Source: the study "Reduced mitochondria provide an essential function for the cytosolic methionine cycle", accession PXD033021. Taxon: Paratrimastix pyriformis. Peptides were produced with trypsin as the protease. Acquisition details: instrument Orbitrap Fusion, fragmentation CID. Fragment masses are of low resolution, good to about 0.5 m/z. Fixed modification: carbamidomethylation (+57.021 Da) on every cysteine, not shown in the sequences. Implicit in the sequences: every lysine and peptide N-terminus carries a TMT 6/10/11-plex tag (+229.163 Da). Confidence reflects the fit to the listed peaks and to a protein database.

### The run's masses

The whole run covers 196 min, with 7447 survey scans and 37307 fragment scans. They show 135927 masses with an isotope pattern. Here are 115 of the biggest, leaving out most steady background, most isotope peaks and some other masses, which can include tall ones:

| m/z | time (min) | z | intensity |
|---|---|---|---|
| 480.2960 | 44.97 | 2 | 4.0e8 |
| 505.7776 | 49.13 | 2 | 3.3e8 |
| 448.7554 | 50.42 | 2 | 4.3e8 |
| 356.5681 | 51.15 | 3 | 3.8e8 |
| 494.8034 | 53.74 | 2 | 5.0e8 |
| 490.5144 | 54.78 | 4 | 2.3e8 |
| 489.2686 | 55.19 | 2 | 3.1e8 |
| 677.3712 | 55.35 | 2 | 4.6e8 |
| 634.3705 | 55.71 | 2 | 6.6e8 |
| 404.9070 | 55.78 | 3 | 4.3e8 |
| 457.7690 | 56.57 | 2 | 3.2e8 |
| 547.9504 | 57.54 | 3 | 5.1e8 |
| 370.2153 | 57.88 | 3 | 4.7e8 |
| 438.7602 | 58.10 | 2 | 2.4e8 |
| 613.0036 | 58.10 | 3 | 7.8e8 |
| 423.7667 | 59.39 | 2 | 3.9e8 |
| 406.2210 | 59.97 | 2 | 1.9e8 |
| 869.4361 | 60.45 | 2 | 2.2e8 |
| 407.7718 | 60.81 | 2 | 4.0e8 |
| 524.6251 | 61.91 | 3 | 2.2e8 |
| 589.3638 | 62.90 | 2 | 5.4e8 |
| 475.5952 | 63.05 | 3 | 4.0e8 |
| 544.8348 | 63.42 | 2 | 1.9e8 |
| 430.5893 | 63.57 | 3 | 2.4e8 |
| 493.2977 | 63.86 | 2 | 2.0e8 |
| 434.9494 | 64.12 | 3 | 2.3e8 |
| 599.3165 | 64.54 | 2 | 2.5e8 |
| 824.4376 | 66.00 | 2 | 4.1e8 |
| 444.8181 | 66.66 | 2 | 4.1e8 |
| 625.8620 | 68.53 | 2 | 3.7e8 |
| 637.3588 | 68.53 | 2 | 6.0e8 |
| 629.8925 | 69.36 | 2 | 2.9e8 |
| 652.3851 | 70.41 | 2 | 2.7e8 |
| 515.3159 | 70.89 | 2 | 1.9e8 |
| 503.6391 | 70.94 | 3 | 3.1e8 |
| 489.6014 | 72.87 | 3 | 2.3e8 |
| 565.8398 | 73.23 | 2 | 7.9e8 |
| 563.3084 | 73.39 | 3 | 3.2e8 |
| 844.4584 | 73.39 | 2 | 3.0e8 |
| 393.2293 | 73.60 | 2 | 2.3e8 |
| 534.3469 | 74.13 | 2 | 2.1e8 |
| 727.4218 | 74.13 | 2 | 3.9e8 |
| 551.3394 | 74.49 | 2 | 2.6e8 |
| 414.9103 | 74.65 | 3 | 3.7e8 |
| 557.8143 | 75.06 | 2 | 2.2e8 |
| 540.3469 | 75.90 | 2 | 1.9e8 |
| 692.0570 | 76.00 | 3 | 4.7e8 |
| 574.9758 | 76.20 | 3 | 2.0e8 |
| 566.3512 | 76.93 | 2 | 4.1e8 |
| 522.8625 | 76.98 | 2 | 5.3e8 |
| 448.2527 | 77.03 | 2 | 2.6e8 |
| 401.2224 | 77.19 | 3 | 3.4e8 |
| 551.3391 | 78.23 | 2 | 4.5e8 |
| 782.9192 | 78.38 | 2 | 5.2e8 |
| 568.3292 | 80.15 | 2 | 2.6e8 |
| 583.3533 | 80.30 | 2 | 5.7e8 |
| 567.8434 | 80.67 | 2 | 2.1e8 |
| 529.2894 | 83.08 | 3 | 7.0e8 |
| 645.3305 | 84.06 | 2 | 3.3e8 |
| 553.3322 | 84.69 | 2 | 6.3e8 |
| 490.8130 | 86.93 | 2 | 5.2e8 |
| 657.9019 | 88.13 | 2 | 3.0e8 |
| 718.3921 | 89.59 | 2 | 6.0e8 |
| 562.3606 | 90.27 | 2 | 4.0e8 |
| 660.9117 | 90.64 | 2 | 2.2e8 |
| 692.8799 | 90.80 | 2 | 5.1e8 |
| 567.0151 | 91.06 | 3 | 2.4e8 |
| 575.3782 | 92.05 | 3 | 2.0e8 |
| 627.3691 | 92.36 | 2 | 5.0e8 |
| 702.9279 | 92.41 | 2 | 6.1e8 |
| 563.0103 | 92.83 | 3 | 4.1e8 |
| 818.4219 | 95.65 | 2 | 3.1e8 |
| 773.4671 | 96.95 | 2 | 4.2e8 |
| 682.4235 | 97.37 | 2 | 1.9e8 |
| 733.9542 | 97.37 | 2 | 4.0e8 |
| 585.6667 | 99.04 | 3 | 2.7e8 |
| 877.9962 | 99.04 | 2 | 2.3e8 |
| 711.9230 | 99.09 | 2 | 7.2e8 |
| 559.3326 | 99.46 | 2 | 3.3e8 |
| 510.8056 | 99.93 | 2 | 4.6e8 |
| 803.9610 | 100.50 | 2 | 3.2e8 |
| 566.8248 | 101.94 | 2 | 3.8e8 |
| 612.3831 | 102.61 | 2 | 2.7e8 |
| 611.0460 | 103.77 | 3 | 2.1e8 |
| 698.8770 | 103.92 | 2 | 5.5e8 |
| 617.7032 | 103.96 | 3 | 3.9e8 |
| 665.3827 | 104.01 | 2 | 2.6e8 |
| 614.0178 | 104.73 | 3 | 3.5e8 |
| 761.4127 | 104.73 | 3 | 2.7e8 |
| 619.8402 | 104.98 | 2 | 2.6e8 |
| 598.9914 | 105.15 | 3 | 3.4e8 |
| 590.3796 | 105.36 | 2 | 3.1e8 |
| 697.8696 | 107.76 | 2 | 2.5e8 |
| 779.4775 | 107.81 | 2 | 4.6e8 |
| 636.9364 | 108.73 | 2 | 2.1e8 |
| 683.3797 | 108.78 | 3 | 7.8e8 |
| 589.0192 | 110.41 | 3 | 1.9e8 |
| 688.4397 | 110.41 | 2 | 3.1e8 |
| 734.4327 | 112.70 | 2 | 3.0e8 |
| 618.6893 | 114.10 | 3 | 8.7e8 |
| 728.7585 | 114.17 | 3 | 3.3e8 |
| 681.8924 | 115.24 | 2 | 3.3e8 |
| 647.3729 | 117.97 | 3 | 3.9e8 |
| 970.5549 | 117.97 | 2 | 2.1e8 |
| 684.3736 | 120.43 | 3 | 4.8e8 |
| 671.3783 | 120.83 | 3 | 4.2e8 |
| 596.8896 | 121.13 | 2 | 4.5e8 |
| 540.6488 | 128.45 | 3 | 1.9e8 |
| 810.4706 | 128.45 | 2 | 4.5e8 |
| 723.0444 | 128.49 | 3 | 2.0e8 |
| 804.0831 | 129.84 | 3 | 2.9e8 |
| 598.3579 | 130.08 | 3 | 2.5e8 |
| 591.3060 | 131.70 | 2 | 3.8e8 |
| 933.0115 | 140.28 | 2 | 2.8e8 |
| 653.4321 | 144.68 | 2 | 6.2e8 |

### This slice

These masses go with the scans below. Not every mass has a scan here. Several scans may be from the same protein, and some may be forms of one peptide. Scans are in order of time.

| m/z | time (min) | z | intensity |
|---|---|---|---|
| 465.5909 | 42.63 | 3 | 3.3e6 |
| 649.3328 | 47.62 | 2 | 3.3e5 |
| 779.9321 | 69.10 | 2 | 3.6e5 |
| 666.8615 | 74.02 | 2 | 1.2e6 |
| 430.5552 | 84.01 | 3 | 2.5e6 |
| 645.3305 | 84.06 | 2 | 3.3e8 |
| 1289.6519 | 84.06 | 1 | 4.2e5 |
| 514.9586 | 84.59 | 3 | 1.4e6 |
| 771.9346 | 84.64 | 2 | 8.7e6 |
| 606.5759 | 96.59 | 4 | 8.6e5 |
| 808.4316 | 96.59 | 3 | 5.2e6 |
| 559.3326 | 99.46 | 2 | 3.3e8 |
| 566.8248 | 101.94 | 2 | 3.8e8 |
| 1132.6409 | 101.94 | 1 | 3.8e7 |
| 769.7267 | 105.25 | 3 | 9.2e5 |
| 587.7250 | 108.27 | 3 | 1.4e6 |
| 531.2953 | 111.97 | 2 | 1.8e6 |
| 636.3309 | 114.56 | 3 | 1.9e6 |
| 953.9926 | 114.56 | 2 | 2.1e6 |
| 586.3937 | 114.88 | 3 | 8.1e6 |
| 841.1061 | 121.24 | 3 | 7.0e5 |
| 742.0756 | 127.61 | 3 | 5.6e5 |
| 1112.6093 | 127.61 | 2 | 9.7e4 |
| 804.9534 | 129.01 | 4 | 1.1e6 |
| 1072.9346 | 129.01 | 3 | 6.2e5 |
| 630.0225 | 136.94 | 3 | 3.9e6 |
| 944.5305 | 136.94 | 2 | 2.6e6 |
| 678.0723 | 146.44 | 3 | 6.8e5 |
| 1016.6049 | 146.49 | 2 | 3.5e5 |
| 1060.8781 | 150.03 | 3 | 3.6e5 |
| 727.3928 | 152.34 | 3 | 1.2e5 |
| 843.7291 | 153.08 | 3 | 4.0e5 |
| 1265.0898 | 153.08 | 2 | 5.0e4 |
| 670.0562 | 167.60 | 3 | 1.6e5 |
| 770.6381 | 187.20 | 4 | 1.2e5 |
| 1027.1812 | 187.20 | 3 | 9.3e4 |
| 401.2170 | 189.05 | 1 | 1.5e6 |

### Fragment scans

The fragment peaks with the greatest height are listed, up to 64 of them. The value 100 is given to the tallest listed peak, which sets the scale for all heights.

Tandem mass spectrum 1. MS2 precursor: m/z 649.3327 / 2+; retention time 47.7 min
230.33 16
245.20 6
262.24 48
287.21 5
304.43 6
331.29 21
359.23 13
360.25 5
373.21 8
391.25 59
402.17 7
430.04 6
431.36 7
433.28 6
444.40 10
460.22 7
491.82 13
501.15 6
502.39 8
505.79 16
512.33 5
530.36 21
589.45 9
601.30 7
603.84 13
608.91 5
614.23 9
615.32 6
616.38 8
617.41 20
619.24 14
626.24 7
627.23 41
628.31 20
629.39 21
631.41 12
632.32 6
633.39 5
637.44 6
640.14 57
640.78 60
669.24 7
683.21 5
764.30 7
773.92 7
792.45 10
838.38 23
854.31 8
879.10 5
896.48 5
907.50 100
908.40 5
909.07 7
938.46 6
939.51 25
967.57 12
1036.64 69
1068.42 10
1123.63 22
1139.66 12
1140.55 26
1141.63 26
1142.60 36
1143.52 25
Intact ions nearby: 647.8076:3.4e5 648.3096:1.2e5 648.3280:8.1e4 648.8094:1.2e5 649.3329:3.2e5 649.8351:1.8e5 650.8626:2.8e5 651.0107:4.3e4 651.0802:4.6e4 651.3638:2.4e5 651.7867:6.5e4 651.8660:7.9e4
Call: TAQVYDESR
Conf.: 0.99
Lower-ranked matches: none close
From: NAD-dependent epimerase/dehydratase family protein (PAPYR_2414, A0ABQ8USP5)
Matched peaks:
b6	907.50
b7	1036.64
precursor-H2O^2	640.78
y3	391.25
y2	262.24
b8	1123.63
b4	629.39
b3	530.36
b1	331.29
y8	967.57
b5	792.45
y3-H2O	373.21
a3	502.39
b2	402.17
y5	669.24
y2-NH3	245.20
b6 iso1	908.40
y7	896.48
b3-H2O	512.33

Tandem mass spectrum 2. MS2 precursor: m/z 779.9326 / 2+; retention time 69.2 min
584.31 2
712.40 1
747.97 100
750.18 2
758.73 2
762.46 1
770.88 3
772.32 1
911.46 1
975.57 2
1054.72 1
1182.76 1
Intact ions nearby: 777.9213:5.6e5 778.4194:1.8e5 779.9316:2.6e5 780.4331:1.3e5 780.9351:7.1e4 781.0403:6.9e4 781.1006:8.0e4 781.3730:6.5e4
Call: M(ox)QASLAQPAGLAR
Conf.: 0.90
Lower-ranked matches: none close
From: NAD-dependent epimerase/dehydratase family protein (PAPYR_2414, A0ABQ8USP5)
Matched peaks:
precursor-H2O^2	770.88
y6	584.31
b7	975.57

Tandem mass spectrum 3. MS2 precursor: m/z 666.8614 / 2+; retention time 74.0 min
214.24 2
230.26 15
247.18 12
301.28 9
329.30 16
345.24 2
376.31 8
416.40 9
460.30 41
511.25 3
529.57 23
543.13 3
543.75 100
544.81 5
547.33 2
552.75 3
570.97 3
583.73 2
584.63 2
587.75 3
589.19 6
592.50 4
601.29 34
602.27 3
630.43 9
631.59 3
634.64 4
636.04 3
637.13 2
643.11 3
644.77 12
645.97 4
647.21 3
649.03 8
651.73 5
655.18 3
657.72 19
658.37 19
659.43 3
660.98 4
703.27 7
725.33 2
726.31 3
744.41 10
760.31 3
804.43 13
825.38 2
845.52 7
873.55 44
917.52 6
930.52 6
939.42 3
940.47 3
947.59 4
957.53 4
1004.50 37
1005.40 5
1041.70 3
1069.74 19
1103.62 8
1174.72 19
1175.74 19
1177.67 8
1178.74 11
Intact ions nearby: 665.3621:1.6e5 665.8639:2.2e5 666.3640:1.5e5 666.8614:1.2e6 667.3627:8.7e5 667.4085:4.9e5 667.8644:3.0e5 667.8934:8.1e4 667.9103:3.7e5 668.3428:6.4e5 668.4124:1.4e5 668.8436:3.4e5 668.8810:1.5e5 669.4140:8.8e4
Call: VSLTNEGRPM
Conf.: 0.99
Lower-ranked matches: none close
From: Endoplasmic reticulum-Golgi intermediate compartment protein 3 (PAPYR_286, A0ABQ8UZP4)
Matched peaks:
b8^2	543.75
b6	873.55
y4	460.30
y9	1004.50
b3	529.57
b8-NH3	1069.74
precursor-H2O^2	657.72
b1	329.30
y7	804.43
y2	247.18
b5	744.41
a1	301.28
b4	630.43
b2	416.40
a6	845.52
y8	917.52
b7	930.52
y9 iso1	1005.40
b4 iso1	631.59

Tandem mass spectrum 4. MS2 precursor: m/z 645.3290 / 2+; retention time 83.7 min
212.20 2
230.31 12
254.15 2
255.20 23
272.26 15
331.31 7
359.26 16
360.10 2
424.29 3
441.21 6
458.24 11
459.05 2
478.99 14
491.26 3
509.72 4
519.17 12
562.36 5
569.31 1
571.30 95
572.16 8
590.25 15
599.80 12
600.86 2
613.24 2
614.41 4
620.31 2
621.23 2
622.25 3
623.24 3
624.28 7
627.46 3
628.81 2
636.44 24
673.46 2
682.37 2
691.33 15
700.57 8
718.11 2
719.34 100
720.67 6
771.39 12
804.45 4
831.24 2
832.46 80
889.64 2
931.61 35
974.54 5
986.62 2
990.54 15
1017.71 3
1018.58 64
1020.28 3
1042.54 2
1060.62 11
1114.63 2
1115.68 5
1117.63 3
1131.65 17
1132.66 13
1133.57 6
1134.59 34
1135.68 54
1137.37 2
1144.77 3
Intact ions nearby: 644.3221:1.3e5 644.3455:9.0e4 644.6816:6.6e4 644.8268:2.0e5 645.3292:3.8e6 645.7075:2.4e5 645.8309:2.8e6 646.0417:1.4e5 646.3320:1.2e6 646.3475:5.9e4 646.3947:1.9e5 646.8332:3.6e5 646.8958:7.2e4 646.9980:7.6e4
Call: ECAELWPR
Conf.: 0.99
Lower-ranked matches: none close
From: 60S ribosomal protein L23 (PAPYR_3987, A0ABQ8UN69)
Matched peaks:
b4	719.34
y4	571.30
b5	832.46
b6	1018.58
y7	931.61
precursor-H2O^2	636.44
y2-NH3	255.20
b1	359.26
a6	990.54
a4	691.33
y2	272.26
b3	590.25
y6	771.39
b2	519.17
y3	458.24
y4 iso1	572.16
y5	700.57
a1	331.31
y3-NH3	441.21
a3	562.36
b7	1115.68
a5	804.45
a2	491.26
b1 iso1	360.10
y3 iso1	459.05

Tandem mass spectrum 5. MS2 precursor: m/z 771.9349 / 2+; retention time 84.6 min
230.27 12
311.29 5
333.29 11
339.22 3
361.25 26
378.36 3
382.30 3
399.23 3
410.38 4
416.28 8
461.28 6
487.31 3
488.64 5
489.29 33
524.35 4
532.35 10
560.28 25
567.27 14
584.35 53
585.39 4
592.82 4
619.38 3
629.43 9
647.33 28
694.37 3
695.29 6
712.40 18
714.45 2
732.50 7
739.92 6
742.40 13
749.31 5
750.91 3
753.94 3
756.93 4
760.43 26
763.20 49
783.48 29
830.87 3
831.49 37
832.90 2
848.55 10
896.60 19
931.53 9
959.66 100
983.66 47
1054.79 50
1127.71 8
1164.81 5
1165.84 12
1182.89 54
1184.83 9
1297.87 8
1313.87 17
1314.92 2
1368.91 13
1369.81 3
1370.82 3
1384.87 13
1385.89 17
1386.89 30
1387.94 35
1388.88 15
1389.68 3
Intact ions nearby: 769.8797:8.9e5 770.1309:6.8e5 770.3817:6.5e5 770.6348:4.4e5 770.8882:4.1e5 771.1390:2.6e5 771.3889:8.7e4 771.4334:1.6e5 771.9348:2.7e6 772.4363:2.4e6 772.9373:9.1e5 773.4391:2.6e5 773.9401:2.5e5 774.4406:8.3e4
Call: MQASLAQPAGLAR
Conf.: 0.99
Lower-ranked matches: none close
From: NAD-dependent epimerase/dehydratase family protein (PAPYR_2414, A0ABQ8USP5)
Matched peaks:
b7	959.66
y12	1182.89
y6	584.35
y11	1054.79
precursor-H2O^2	763.20
y10	983.66
b6	831.49
b2	489.29
y8	783.48
b4	647.33
b5	760.43
b1	361.25
b3	560.28
y9	896.60
y7	712.40
y6-NH3	567.27
b5-H2O	742.40
b12	1368.91
a1	333.29
a3	532.35
b4-H2O	629.43
a7	931.53
b11	1297.87
y4	416.28
b9	1127.71
a5	732.50
a2	461.28
y12-H2O	1164.81
y6 iso1	585.39
y7-H2O	694.37
y4-NH3	399.23
a4	619.38
y5	487.31
b12 iso1	1369.81

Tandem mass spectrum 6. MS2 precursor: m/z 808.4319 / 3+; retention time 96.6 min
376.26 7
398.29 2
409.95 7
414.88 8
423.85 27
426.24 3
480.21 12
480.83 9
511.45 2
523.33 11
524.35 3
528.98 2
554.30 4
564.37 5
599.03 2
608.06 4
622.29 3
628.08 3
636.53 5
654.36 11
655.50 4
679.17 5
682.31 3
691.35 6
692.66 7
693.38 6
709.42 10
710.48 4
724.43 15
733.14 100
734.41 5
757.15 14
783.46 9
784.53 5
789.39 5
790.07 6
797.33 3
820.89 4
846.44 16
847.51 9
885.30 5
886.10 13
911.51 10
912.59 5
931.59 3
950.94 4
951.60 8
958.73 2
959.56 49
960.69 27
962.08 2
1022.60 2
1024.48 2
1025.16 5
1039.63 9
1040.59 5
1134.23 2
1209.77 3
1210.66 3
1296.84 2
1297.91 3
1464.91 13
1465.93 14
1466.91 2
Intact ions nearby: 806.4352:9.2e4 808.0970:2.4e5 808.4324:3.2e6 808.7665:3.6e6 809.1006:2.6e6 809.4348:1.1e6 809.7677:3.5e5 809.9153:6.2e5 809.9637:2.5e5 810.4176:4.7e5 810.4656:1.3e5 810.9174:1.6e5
Call: AASYSHIPASGIQQEMFK
Conf.: 0.99
Lower-ranked matches: none close
From: Gut-specific cysteine proteinase (PAPYR_6315, A0ABQ8UFJ1)
Matched peaks:
y11^2	733.14
b7	959.56
b7 iso1	960.69
b6^2	423.85
b6	846.44
b13^2	757.15
y11 iso1	1465.93
y11	1464.91
b7^2	480.21
y3	654.36
y2	523.33
y5	911.51
b5	709.42
b6 iso1	847.51
y6	1039.63
y4	783.46
y1	376.26
b5-H2O	691.35
b9^2	564.37
y6 iso1	1040.59
y5 iso1	912.59
y12^2	789.39
y4 iso1	784.53
b5 iso1	710.48
b10^2	608.06
y3 iso1	655.50
b16^2	950.94
b14^2	820.89
b4	622.29
y8	1209.77
a7	931.59
y8 iso1	1210.66
y2 iso1	524.35
y6-NH3	1022.60
y9	1296.84

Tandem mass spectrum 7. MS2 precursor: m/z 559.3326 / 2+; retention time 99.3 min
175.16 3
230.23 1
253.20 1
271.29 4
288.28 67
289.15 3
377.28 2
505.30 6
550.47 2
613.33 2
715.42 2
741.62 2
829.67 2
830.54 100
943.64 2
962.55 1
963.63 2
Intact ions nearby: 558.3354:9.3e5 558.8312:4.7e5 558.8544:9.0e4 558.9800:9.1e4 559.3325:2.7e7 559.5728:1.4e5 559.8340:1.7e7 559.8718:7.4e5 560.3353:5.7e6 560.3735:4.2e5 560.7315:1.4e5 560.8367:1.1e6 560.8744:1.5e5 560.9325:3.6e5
Call: FQPLDLR
Conf.: 0.90
Lower-ranked matches: none close
From: Ribosomal protein L35 (PAPYR_811, A0ABQ8UV86)
Matched peaks:
b5	830.54
y2	288.28
b2	505.30
y2-NH3	271.29
y1	175.16
b1	377.28
precursor-H2O^2	550.47
b6	943.64
b4	715.42

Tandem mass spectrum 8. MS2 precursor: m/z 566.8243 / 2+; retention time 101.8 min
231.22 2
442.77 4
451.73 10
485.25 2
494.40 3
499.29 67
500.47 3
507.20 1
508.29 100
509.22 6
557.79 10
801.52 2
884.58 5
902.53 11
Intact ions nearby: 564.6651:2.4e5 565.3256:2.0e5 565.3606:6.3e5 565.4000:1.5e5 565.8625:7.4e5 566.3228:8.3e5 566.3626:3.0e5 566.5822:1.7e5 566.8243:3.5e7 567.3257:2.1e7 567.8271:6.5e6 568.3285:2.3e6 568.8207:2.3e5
Call: IASNADTIV
Conf.: 0.90
Lower-ranked matches: none close
From: 60S ribosomal protein L23 (PAPYR_3987, A0ABQ8UN69)
Matched peaks:
b7	902.53
precursor-H2O^2	557.79
b7-H2O	884.58
y2	231.22
b6	801.52

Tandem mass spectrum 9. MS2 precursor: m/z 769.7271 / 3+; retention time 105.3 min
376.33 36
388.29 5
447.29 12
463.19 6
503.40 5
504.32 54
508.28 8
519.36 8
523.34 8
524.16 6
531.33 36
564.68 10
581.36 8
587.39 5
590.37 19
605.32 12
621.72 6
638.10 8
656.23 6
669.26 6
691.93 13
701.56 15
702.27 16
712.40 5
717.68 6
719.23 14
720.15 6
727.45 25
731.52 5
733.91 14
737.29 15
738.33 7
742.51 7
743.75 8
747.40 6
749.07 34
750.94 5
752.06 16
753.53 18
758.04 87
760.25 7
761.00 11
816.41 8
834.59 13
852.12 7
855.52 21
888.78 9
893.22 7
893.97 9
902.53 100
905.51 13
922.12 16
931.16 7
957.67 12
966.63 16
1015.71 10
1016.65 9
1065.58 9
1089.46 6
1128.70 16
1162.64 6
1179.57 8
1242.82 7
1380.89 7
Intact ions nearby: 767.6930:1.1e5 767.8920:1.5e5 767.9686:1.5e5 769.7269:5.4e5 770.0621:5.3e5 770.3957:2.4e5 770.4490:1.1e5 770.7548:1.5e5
Call: MGLPVGACINCADNTGAK
Conf.: 0.99
Lower-ranked matches: none close
From: 60S ribosomal protein L23 (PAPYR_3987, A0ABQ8UN69)
Matched peaks:
b15^2	902.53
y3	504.32
y1	376.33
b3	531.33
b5	727.45
b7	855.52
y9^2	590.37
y12-H2O^2	753.53
b17^2	966.63
b11^2 or y5-NH3	702.27
b9	1128.70
b16-H2O^2	922.12
b12^2	737.29
y7	905.51
y6	834.59
b17-H2O^2	957.67
y4	605.32
y2	447.29
b9^2	564.68
y15^2	888.78
y8	1065.58
y9-H2O^2	581.36
y9	1179.57
y6-H2O	816.41
b10	1242.82
b14^2	852.12
b16^2	931.16
y9-NH3	1162.64
y4-H2O	587.39
a3	503.40

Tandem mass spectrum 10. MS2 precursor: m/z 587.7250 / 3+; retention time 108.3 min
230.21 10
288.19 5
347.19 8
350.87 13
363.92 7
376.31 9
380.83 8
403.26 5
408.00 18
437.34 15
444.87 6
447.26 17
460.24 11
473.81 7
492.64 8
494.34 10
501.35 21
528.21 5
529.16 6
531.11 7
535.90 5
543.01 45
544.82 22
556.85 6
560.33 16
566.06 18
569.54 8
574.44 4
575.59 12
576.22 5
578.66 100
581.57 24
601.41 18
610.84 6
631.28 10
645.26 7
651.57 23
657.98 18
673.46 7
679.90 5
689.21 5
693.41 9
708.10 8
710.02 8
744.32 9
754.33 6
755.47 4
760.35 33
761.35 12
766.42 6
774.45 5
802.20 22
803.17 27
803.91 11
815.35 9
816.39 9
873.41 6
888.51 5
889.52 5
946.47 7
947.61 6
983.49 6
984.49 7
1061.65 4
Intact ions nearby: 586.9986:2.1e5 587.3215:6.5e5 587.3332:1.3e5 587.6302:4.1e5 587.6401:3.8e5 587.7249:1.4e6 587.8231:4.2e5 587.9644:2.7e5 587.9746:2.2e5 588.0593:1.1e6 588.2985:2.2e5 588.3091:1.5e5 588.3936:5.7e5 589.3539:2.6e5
Call: IKPW(kyn)TLLAK
Conf.: 0.90
Lower-ranked matches: none close
From: NAD-dependent epimerase/dehydratase family protein (PAPYR_2414, A0ABQ8USP5)
Matched peaks:
b5^2	544.82
b6^2	601.41
b7^2	657.98
y2	447.26
y3	560.33
b2^2	350.87
b4^2	494.34
b8^2	693.41
y1	376.31
y8^2	710.02
y4	673.46
y5	774.45
y7	1061.65

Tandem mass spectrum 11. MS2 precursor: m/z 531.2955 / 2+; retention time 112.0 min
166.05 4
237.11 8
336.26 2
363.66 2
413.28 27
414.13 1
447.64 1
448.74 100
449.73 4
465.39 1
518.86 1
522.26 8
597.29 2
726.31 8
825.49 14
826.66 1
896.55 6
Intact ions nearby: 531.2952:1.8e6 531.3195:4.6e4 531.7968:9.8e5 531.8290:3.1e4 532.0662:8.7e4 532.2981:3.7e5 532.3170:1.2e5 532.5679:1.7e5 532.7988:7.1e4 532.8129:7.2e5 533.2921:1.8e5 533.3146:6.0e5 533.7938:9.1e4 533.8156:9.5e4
Call: NGPVEVAF
Conf.: 0.99
Lower-ranked matches: none close
From: Gut-specific cysteine proteinase (PAPYR_6315, A0ABQ8UFJ1)
Matched peaks:
b6	825.49
y2	237.11
precursor-H2O^2	522.26
b5	726.31
b7	896.55
y1	166.05
y3	336.26
b4	597.29
b6 iso1	826.66

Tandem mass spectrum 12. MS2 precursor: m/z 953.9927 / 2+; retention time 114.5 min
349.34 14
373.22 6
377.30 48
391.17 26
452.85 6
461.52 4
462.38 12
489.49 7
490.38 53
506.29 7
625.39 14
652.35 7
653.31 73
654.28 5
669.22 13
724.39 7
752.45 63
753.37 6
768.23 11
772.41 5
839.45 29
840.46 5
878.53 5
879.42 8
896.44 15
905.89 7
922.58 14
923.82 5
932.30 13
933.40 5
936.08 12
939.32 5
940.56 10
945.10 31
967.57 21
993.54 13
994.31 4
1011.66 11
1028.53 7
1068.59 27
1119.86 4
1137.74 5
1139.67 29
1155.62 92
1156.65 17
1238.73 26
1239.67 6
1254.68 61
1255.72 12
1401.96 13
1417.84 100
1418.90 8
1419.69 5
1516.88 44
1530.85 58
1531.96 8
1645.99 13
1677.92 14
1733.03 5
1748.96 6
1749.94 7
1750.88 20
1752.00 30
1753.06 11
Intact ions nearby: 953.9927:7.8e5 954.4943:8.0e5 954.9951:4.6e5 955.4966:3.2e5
Compared with scan 1, the neutral mass is about 609.32 Da heavier. Shared peaks include that scan's y3, y5, y7 and y8. Shifted by that mass: that scan's b1 to 940.56 (b6 here), b2 to 1011.66 (b7 here), b3 to 1139.67 (b8 here), b4 to 1238.73 (b9 here), b5 to 1401.96 (b10 here).
Call: FIYVSTAQVYDESR
Conf.: 0.99
Lower-ranked matches: none close
From: NAD-dependent epimerase/dehydratase family protein (PAPYR_2414, A0ABQ8USP5)
Matched peaks:
y12	1417.84
y10	1155.62
b3	653.31
b4	752.45
y11	1254.68
y13	1530.85
b2	490.38
b1	377.30
b11	1516.88
precursor-H2O^2	945.10
b8	1139.67
b5	839.45
y9	1068.59
y3	391.17
b9	1238.73
y8	967.57
y10 iso1	1156.65
y7	896.44
a1	349.34
b6-H2O	922.58
a3	625.39
b7-H2O	993.54
y5	669.22
b10	1401.96
b12	1645.99
a2	462.38
y11 iso1	1255.72
y6	768.23
b7	1011.66
b6	940.56
y7-NH3	879.42
y13 iso1	1531.96
y12 iso1	1418.90
y5-NH3	652.35
a4	724.39
y4	506.29
b9 iso1	1239.67
y3-H2O	373.22
b4 iso1	753.37
b3 iso1	654.28
b5 iso1	840.46
b13	1733.03
y7-H2O	878.53

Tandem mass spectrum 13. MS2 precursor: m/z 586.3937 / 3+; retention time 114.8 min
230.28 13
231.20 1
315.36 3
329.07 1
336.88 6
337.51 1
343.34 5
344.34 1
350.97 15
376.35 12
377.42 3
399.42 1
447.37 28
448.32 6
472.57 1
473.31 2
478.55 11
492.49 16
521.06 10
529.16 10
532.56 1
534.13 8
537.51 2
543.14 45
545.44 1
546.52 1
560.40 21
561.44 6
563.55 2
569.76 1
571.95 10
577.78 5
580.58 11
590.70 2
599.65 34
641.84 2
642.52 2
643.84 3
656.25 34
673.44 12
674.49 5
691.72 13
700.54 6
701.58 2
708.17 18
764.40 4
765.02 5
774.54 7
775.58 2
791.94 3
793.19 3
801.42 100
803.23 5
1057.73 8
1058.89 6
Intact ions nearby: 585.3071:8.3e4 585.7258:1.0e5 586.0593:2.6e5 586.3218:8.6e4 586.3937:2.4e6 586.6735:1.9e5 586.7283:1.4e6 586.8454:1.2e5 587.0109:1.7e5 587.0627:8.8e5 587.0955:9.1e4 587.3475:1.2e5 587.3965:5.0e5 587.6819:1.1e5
Compared with scan 10, this peptide measures about 3.99 Da lighter. Recurring here: that scan's b2^2, y1, y2, y3, y4 and y5. Moved by the same mass, divided by the ion's charge: that scan's b4^2 to 492.49, b5^2 to 543.14, b6^2 to 599.65, b7^2 to 656.25, b8^2 to 691.72.
Call: IKPWTLLAK
Conf.: 0.99
Lower-ranked matches: none close
From: NAD-dependent epimerase/dehydratase family protein (PAPYR_2414, A0ABQ8USP5)
Matched peaks:
b5^2	543.14
b7^2	656.25
b6^2	599.65
y2	447.37
y3	560.40
y8^2	708.17
b4^2	492.49
b2^2	350.97
b8^2	691.72
y4	673.44
y1	376.35
precursor-H2O^3	580.58
y7^2	529.16
b5-H2O^2	534.13
y7	1057.73
y5	774.54
b2	700.54
y7 iso1	1058.89
y2 iso1	448.32
y3 iso1	561.44
y4 iso1	674.49
b1	343.34
a1	315.36
y1 iso1	377.42
y5 iso1	775.58
b2 iso1	701.58

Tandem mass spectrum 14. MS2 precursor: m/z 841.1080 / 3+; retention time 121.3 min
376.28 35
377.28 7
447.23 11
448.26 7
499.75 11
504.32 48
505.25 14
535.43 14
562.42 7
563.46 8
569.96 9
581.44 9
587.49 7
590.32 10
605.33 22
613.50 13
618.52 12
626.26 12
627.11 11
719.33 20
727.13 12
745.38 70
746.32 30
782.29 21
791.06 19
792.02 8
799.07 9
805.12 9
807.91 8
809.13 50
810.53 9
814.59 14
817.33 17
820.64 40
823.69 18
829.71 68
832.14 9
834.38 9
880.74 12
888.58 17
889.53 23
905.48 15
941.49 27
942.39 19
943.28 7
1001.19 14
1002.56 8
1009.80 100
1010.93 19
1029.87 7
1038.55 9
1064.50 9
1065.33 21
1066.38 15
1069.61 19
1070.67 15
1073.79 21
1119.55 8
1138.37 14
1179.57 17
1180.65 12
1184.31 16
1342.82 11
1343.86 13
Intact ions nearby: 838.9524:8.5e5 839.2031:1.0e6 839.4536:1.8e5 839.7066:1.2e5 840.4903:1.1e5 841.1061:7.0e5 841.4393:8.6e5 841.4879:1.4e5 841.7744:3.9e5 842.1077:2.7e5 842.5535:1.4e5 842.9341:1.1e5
Relative to scan 9, the neutral mass is about 214.14 Da heavier. Shared peaks include that scan's y2, y3, y4, y6, y7, y8, y9 and y9^2. Shifted by that mass, divided by the ion's charge: scan 9's b3 to 745.38 (b5 here), b5 to 941.49 (b7 here), b7 to 1069.61 (b9 here), b9 to 1342.82 (b11 here), b15^2 to 1009.80 (b17^2 here).
Call: ITMGLPVGACINCADNTGAK
Conf.: 0.99
Lower-ranked matches: none close
From: 60S ribosomal protein L23 (PAPYR_3987, A0ABQ8UN69)
Matched peaks:
b17^2	1009.80
b5	745.38
b13^2	809.13
y3	504.32
y1	376.28
b5 iso1	746.32
b7	941.49
y4	605.33
y8	1065.33
b19^2	1073.79
y5	719.33
b7 iso1	942.39
y13^2	791.06
b9	1069.61
y9	1179.57
y8 iso1	1066.38
y7	905.48
b9 iso1	1070.67
y3 iso1	505.25
y11^2	727.13
y9 iso1	1180.65
y2	447.23
b11	1342.82
y9^2	590.32
y6	834.38
b19-H2O^2	1064.50
y1 iso1	377.28

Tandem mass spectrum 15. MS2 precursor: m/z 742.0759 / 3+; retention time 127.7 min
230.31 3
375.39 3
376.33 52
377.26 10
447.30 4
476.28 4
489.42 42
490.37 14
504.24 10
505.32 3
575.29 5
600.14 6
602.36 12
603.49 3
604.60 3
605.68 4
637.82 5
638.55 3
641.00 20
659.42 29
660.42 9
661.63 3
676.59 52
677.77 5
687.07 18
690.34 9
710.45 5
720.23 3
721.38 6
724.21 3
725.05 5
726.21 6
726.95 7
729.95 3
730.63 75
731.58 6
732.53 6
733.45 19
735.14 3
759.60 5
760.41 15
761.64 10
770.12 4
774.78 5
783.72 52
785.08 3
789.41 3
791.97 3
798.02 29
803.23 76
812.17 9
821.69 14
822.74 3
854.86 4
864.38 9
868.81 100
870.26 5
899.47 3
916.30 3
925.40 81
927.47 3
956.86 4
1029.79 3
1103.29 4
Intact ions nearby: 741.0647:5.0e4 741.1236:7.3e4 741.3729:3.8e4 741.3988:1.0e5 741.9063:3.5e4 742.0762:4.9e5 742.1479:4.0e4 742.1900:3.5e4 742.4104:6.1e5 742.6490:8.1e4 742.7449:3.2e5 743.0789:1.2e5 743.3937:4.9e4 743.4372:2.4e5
Call: TAQEEYEEAALTGILK
Conf.: 0.90
Lower-ranked matches: none close
From: GED domain-containing protein (PAPYR_2511, A0ABQ8UPG4)
Matched peaks:
b14^2	868.81
b15^2	925.40
b13-H2O^2	803.23
y12^2 or b12^2	783.72
y1	376.33
b10^2	676.59
y2	489.42
y4 or b4	659.42
b9^2	641.00
y5 or a5	760.41
y2 iso1	490.37
y3	602.36
y1 iso1	377.26
b13^2	812.17
y3 iso1	603.49

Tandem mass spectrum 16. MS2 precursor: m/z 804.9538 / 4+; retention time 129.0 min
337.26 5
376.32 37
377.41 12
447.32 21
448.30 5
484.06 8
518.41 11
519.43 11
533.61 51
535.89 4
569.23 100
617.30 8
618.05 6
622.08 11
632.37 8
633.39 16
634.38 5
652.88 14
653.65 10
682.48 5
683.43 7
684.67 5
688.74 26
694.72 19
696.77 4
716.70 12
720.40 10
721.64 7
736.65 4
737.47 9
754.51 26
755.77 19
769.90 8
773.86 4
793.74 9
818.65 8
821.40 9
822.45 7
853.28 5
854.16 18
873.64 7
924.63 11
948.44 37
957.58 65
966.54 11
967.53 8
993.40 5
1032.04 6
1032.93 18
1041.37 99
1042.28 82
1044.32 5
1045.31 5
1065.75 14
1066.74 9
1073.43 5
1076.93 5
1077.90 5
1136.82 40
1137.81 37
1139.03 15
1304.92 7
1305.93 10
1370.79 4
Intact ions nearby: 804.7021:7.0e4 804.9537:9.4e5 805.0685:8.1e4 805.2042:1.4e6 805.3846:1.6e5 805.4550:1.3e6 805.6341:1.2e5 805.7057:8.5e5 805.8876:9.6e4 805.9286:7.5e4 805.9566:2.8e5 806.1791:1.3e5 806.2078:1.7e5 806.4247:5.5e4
Call: LLLNAPDVAPAPAPAPAATATATATSDAAK
Conf.: 0.90
Lower-ranked matches: none close
From: NAD-dependent epimerase/dehydratase family protein (PAPYR_2414, A0ABQ8USP5)
Matched peaks:
y21^2	1041.37
b9	1136.82
y1	376.32
b5	754.51
y2	447.32
y4	633.39
b11^2	652.88
b8	1065.75
y1 iso1	377.41
y3	518.41
b7	966.54
y5	720.40
b8 iso1	1066.74
y6	821.40
b5-NH3	737.47
b7^2	484.06
b7 iso1	967.53
b4	683.43
b11	1304.92
y21-H2O^2	1032.04
y4 iso1	634.38
y2 iso1	448.30

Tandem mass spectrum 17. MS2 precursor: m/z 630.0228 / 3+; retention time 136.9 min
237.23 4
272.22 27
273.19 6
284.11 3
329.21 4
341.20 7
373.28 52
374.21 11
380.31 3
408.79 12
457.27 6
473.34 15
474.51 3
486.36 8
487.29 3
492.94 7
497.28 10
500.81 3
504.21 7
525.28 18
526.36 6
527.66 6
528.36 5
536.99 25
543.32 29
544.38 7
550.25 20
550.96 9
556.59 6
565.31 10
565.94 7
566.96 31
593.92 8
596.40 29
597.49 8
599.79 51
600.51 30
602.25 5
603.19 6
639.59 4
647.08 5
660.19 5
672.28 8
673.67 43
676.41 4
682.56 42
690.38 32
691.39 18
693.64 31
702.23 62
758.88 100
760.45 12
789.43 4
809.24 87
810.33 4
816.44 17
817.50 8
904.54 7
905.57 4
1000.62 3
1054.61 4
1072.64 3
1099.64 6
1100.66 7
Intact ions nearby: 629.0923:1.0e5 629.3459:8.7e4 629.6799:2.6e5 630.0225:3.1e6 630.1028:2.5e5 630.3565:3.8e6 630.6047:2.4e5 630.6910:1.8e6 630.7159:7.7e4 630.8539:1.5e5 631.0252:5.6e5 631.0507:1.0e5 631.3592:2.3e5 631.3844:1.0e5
Call: PAVVYGPADVFGLTPR
Conf.: 0.99
Lower-ranked matches: none close
From: NAD-dependent epimerase/dehydratase family protein (PAPYR_2414, A0ABQ8USP5)
Matched peaks:
b13^2	758.88
b14^2	809.24
b12^2	702.23
y3	373.28
b10^2	599.79
b11^2	673.67
y6	690.38
y5	543.32
b4	596.40
y2	272.22
y10^2	536.99
b9^2	550.25
y5-H2O	525.28
y6 iso1	691.39
b6	816.44
b6^2	408.79
y3 iso1	374.21
b3	497.28
y11^2	565.31
b6 iso1	817.50
y6-H2O	672.28
b4 iso1	597.49
y4	486.36
y8	904.54
y5 iso1	544.38
b8^2	492.94
b9	1099.64
y12^2	647.08
y7	789.43
y8 iso1	905.57
y10-H2O	1054.61
y10	1072.64
y4 iso1	487.29

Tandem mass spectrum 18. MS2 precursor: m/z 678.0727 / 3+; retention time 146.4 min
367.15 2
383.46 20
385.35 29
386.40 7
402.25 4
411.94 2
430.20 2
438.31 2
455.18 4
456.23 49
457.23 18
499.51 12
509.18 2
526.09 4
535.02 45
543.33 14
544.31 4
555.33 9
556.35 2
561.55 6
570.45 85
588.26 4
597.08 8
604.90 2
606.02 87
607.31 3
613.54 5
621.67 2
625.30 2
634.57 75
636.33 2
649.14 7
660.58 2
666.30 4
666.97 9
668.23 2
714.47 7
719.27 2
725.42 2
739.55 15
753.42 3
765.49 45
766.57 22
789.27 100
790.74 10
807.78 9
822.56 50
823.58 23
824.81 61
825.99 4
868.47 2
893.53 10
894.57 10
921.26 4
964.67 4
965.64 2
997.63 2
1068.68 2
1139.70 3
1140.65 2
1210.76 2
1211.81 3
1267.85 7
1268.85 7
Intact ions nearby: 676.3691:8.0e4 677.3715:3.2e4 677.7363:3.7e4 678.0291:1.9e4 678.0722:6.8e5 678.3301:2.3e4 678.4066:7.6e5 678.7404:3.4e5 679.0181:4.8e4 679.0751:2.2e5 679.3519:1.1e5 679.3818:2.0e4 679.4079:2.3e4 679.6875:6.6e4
Call: SLIPLDEAAAGPLVAPLR
Conf.: 0.99
Lower-ranked matches: none close
From: NAD-dependent epimerase/dehydratase family protein (PAPYR_2414, A0ABQ8USP5)
Matched peaks:
b14^2	789.27
b10^2	606.02
b9^2	570.45
b11^2	634.57
b15^2	824.81
y8	822.56
y4	456.23
b8^2	535.02
y7	765.49
y3	385.35
y8 iso1	823.58
y7 iso1	766.57
y7^2	383.46
y4 iso1	457.23
b13^2	739.55
b3	543.33
b7^2	499.51
y9	893.53
y5	555.33
b10-H2O^2	597.08
y3 iso1	386.40
a2	402.25
b3 iso1	544.31
y10	964.67
b5	753.42
b9	1139.70
y5 iso1	556.35
b8	1068.68
b9 iso1	1140.65
b10	1210.76
y10 iso1	965.64
b6	868.47

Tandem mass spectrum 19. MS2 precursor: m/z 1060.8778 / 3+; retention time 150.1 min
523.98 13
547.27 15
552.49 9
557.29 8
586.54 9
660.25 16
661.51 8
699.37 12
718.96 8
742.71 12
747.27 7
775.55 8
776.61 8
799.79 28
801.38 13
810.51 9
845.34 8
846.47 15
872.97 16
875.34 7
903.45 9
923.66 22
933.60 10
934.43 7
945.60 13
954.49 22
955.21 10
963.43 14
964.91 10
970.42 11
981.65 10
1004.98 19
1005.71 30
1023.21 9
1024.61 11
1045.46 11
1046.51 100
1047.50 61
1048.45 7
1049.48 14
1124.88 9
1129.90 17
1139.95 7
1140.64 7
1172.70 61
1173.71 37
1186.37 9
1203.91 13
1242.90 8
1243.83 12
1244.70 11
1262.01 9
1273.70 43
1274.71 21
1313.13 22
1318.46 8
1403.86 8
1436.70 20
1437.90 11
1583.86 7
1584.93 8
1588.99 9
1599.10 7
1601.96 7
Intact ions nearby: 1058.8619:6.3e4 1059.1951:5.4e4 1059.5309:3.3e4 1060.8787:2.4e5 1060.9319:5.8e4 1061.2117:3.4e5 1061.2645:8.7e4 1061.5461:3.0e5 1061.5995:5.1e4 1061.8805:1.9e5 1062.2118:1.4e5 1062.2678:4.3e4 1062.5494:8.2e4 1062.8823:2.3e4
Call: SGASQSWIPVGQGLFYTPTQADIGDSIR
Conf.: 0.90
Lower-ranked matches: none close
From: NAD-dependent epimerase/dehydratase family protein (PAPYR_2414, A0ABQ8USP5)
Matched peaks:
b8	1046.51
b8 iso1	1047.50
y11	1172.70
y12	1273.70
y11 iso1	1173.71
b14^2	799.79
b16^2	954.49
y12 iso1	1274.71
y13	1436.70
b17^2	1004.98
b15^2	872.97
b5 or y6	660.25
y8	846.47
y5	547.27
b16-H2O^2	945.60
b21^2	1203.91
y18^2	970.42
b7	933.60
y21^2	1124.88
y7	775.55
b25^2	1403.86
y13^2	718.96
y14 iso1	1584.93
b7 iso1	934.43
y14	1583.86
b6	747.27

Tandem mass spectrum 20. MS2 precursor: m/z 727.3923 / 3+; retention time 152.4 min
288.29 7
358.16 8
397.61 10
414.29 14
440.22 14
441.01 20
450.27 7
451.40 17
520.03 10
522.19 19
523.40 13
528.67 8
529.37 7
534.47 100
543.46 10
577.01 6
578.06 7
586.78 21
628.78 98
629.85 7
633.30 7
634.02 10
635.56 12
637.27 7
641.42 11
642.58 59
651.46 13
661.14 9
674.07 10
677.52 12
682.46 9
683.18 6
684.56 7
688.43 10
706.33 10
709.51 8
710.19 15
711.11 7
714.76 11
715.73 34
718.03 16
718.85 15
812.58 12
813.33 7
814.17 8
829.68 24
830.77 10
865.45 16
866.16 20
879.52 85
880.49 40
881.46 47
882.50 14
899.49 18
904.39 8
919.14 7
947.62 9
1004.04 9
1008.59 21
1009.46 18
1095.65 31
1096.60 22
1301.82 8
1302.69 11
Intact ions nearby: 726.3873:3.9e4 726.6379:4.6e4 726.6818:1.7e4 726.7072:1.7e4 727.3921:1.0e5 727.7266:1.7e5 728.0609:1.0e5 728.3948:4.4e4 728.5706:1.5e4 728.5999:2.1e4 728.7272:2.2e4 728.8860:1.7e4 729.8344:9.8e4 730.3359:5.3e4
Call: AIPETASWSEPFIAYLR
Conf.: 0.99
Lower-ranked matches: none close
From: NAD-dependent epimerase/dehydratase family protein (PAPYR_2414, A0ABQ8USP5)
Matched peaks:
b8-H2O^2	534.47
y7	879.52
b10-H2O^2	642.58
b7-H2O	881.46
y7 iso1	880.49
y9	1095.65
y9 iso1	1096.60
b9^2	586.78
y8	1008.59
y4	522.19
b7	899.49
y3	451.40
b14^2	865.45
b7-H2O iso1	882.50
y7^2	440.22
b2	414.29
b10^2	651.46
b6	812.58
y10^2	641.42
b8^2	543.46
b10	1301.82
b9-H2O^2	578.06
y2	288.29
b7^2	450.27

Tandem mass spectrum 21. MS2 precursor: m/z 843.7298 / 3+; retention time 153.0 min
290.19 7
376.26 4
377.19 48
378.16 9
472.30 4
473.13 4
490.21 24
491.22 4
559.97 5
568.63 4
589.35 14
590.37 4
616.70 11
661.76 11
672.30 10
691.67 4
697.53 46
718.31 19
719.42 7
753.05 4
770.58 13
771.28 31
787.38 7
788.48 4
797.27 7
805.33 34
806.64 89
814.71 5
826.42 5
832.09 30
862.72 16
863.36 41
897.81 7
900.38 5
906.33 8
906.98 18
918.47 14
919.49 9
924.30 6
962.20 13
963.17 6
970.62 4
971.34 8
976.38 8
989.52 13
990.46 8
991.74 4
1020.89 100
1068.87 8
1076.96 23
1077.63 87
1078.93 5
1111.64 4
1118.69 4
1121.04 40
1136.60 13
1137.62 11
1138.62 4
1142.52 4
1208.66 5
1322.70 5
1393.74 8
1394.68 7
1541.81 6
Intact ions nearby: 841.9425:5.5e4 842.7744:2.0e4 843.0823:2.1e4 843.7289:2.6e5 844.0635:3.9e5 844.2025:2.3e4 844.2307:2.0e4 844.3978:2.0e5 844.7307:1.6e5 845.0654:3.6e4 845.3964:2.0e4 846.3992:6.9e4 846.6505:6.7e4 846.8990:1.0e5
Call: DQAQCGSCWAFALSEVLSDR
Conf.: 0.99
Lower-ranked matches: none close
From: Gut-specific cysteine proteinase (PAPYR_6315, A0ABQ8UFJ1)
Matched peaks:
b16^2	1020.89
b12^2	806.64
y3	377.19
y12^2 or b10^2	697.53
b13^2	863.36
y7	805.33
b11^2	771.28
y4	490.21
b17^2	1076.96
y6	718.31
y5	589.35
y8	918.47
y10	1136.60
b15-H2O^2	962.20
y9	989.52
b9^2	661.76
y10 iso1	1137.62
b4	672.30
y8 iso1	919.49
y3 iso1	378.16
b7	976.38
y9 iso1	990.46
y12	1393.74
b14^2	906.33
y2	290.19
y6 iso1	719.42
y7-H2O	787.38
y12 iso1	1394.68
y8-H2O	900.38
y7-H2O iso1	788.48
b18-H2O^2	1111.64
y4 iso1	491.22
y4-H2O	472.30
y5 iso1	590.37

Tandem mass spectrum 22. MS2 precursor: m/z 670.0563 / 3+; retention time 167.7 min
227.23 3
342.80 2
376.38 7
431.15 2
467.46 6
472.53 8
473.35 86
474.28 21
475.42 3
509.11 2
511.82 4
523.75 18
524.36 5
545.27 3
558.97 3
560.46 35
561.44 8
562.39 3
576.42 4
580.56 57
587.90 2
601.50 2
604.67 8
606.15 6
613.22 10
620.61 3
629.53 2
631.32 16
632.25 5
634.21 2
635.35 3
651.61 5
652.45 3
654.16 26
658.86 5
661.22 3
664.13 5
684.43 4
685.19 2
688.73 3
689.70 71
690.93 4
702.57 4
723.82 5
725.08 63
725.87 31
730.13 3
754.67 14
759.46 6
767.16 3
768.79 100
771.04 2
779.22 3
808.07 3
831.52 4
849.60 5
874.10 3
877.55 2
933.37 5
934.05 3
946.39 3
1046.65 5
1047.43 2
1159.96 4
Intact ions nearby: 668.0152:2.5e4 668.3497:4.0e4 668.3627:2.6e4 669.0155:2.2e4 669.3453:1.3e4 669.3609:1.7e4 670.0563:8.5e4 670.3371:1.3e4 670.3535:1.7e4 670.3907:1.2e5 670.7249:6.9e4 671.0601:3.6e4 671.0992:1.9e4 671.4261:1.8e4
Call: DEAALFGLIFAASPK
Conf.: 0.99
Lower-ranked matches: none close
From: Conserved oligomeric Golgi complex subunit 3 (PAPYR_8106, A0ABQ8UBG5)
Matched peaks:
b13^2	768.79
y2	473.35
b11^2	689.70
b12^2	725.08
b9^2	580.56
y3	560.46
b10^2	654.16
b8^2	523.75
y4	631.32
y3 iso1	561.44
y1	376.38
y6	849.60
y4 iso1	632.25
b8	1046.65
y5	702.57
y5-H2O	684.43
y6-H2O	831.52
b3	545.27

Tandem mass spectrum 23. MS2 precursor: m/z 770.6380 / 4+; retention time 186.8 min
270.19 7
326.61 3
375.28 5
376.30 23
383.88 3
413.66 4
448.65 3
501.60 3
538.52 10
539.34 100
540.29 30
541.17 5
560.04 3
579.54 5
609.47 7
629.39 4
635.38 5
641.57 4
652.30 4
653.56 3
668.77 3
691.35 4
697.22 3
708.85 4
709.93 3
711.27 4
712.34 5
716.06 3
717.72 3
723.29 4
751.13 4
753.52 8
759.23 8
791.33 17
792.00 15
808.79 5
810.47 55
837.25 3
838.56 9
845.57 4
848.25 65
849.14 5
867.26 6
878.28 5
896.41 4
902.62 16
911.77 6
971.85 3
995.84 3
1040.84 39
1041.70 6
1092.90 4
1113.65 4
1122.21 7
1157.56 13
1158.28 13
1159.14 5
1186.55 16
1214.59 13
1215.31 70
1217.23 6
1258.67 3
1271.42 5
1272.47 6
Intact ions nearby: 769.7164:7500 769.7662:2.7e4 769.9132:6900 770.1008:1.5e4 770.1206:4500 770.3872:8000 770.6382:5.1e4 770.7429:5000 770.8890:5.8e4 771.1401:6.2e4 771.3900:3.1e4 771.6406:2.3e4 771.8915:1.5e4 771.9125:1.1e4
Call: NGPVEVAFDVYEDFMHYAGGIYK
Conf.: 0.99
Lower-ranked matches: none close
From: Gut-specific cysteine proteinase (PAPYR_6315, A0ABQ8UFJ1)
Matched peaks:
y2	539.34
b16^2	1040.84
y2 iso1	540.29
y1	376.30
b18^2	1157.56
b20^2	1214.59
b17^2	1122.21
y3	652.30
b7	896.41

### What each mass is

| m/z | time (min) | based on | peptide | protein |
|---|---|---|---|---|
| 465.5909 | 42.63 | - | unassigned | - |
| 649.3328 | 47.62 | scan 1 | TAQVYDESR | NAD-dependent epimerase/dehydratase family protein (A0ABQ8USP5) |
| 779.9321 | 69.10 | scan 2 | M(ox)QASLAQPAGLAR | NAD-dependent epimerase/dehydratase family protein (A0ABQ8USP5) |
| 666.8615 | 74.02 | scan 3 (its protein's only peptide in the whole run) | VSLTNEGRPM | Endoplasmic reticulum-Golgi intermediate compartment protein 3 (A0ABQ8UZP4) (rests on one peptide) |
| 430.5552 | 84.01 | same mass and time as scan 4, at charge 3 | ECAELWPR | 60S ribosomal protein L23 (A0ABQ8UN69) |
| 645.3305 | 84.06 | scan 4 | ECAELWPR | 60S ribosomal protein L23 (A0ABQ8UN69) |
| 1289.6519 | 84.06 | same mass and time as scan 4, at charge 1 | ECAELWPR | 60S ribosomal protein L23 (A0ABQ8UN69) |
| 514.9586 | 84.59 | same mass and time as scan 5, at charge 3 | MQASLAQPAGLAR | NAD-dependent epimerase/dehydratase family protein (A0ABQ8USP5) |
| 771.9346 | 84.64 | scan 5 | MQASLAQPAGLAR | NAD-dependent epimerase/dehydratase family protein (A0ABQ8USP5) |
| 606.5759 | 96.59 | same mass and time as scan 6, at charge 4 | AASYSHIPASGIQQEMFK | Gut-specific cysteine proteinase (A0ABQ8UFJ1) |
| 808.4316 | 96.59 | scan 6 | AASYSHIPASGIQQEMFK | Gut-specific cysteine proteinase (A0ABQ8UFJ1) |
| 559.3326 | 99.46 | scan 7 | FQPLDLR | Ribosomal protein L35 (A0ABQ8UV86) |
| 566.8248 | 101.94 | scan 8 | IASNADTIV | 60S ribosomal protein L23 (A0ABQ8UN69) |
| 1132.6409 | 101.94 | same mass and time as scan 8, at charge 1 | IASNADTIV | 60S ribosomal protein L23 (A0ABQ8UN69) |
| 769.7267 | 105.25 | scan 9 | MGLPVGACINCADNTGAK | 60S ribosomal protein L23 (A0ABQ8UN69) |
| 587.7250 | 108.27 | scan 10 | IKPW(kyn)TLLAK | NAD-dependent epimerase/dehydratase family protein (A0ABQ8USP5) |
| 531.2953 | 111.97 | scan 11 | NGPVEVAF | Gut-specific cysteine proteinase (A0ABQ8UFJ1) |
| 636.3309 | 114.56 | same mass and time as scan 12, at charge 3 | FIYVSTAQVYDESR | NAD-dependent epimerase/dehydratase family protein (A0ABQ8USP5) |
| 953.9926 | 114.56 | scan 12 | FIYVSTAQVYDESR | NAD-dependent epimerase/dehydratase family protein (A0ABQ8USP5) |
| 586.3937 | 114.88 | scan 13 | IKPWTLLAK | NAD-dependent epimerase/dehydratase family protein (A0ABQ8USP5) |
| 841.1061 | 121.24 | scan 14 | ITMGLPVGACINCADNTGAK | 60S ribosomal protein L23 (A0ABQ8UN69) |
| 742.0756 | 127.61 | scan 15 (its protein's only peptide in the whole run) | TAQEEYEEAALTGILK | GED domain-containing protein (A0ABQ8UPG4) (rests on one peptide) |
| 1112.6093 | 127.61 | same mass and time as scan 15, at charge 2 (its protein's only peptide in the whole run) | TAQEEYEEAALTGILK | GED domain-containing protein (A0ABQ8UPG4) (rests on one peptide) |
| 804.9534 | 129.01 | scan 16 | LLLNAPDVAPAPAPAPAATATATATSDAAK | NAD-dependent epimerase/dehydratase family protein (A0ABQ8USP5) |
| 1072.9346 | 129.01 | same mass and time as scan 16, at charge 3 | LLLNAPDVAPAPAPAPAATATATATSDAAK | NAD-dependent epimerase/dehydratase family protein (A0ABQ8USP5) |
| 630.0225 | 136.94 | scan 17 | PAVVYGPADVFGLTPR | NAD-dependent epimerase/dehydratase family protein (A0ABQ8USP5) |
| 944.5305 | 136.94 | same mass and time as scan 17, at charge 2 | PAVVYGPADVFGLTPR | NAD-dependent epimerase/dehydratase family protein (A0ABQ8USP5) |
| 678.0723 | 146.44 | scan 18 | SLIPLDEAAAGPLVAPLR | NAD-dependent epimerase/dehydratase family protein (A0ABQ8USP5) |
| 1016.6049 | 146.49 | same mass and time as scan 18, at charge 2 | SLIPLDEAAAGPLVAPLR | NAD-dependent epimerase/dehydratase family protein (A0ABQ8USP5) |
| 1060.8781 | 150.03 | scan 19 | SGASQSWIPVGQGLFYTPTQADIGDSIR | NAD-dependent epimerase/dehydratase family protein (A0ABQ8USP5) |
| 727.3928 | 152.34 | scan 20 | AIPETASWSEPFIAYLR | NAD-dependent epimerase/dehydratase family protein (A0ABQ8USP5) |
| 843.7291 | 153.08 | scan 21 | DQAQCGSCWAFALSEVLSDR | Gut-specific cysteine proteinase (A0ABQ8UFJ1) |
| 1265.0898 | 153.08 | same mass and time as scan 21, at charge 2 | DQAQCGSCWAFALSEVLSDR | Gut-specific cysteine proteinase (A0ABQ8UFJ1) |
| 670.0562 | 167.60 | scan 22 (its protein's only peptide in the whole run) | DEAALFGLIFAASPK | Conserved oligomeric Golgi complex subunit 3 (A0ABQ8UBG5) (rests on one peptide) |
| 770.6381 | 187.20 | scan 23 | NGPVEVAFDVYEDFMHYAGGIYK | Gut-specific cysteine proteinase (A0ABQ8UFJ1) |
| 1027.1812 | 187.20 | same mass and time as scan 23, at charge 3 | NGPVEVAFDVYEDFMHYAGGIYK | Gut-specific cysteine proteinase (A0ABQ8UFJ1) |
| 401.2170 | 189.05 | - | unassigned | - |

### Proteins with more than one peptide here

- Scans 1, 2, 5, 10, 12, 13, 16, 17, 18, 19 and 20: 9 peptides of NAD-dependent epimerase/dehydratase family protein (PAPYR_2414, A0ABQ8USP5). These scans cover residues 5105-5134, 5571-5587, 5594-5606, 5655-5668, 5677-5685, 5707-5722, 5997-6024 and 6766-6783 of its 6895 residues.
- Scans 4, 8, 9 and 14: 4 peptides of 60S ribosomal protein L23 (PAPYR_3987, A0ABQ8UN69). These scans cover residues 398-417 and 506-522 of its 522 residues.
- Scans 6, 11, 21 and 23: 4 peptides of Gut-specific cysteine proteinase (PAPYR_6315, A0ABQ8UFJ1). These scans cover residues 92-111 and 187-227 of its 291 residues.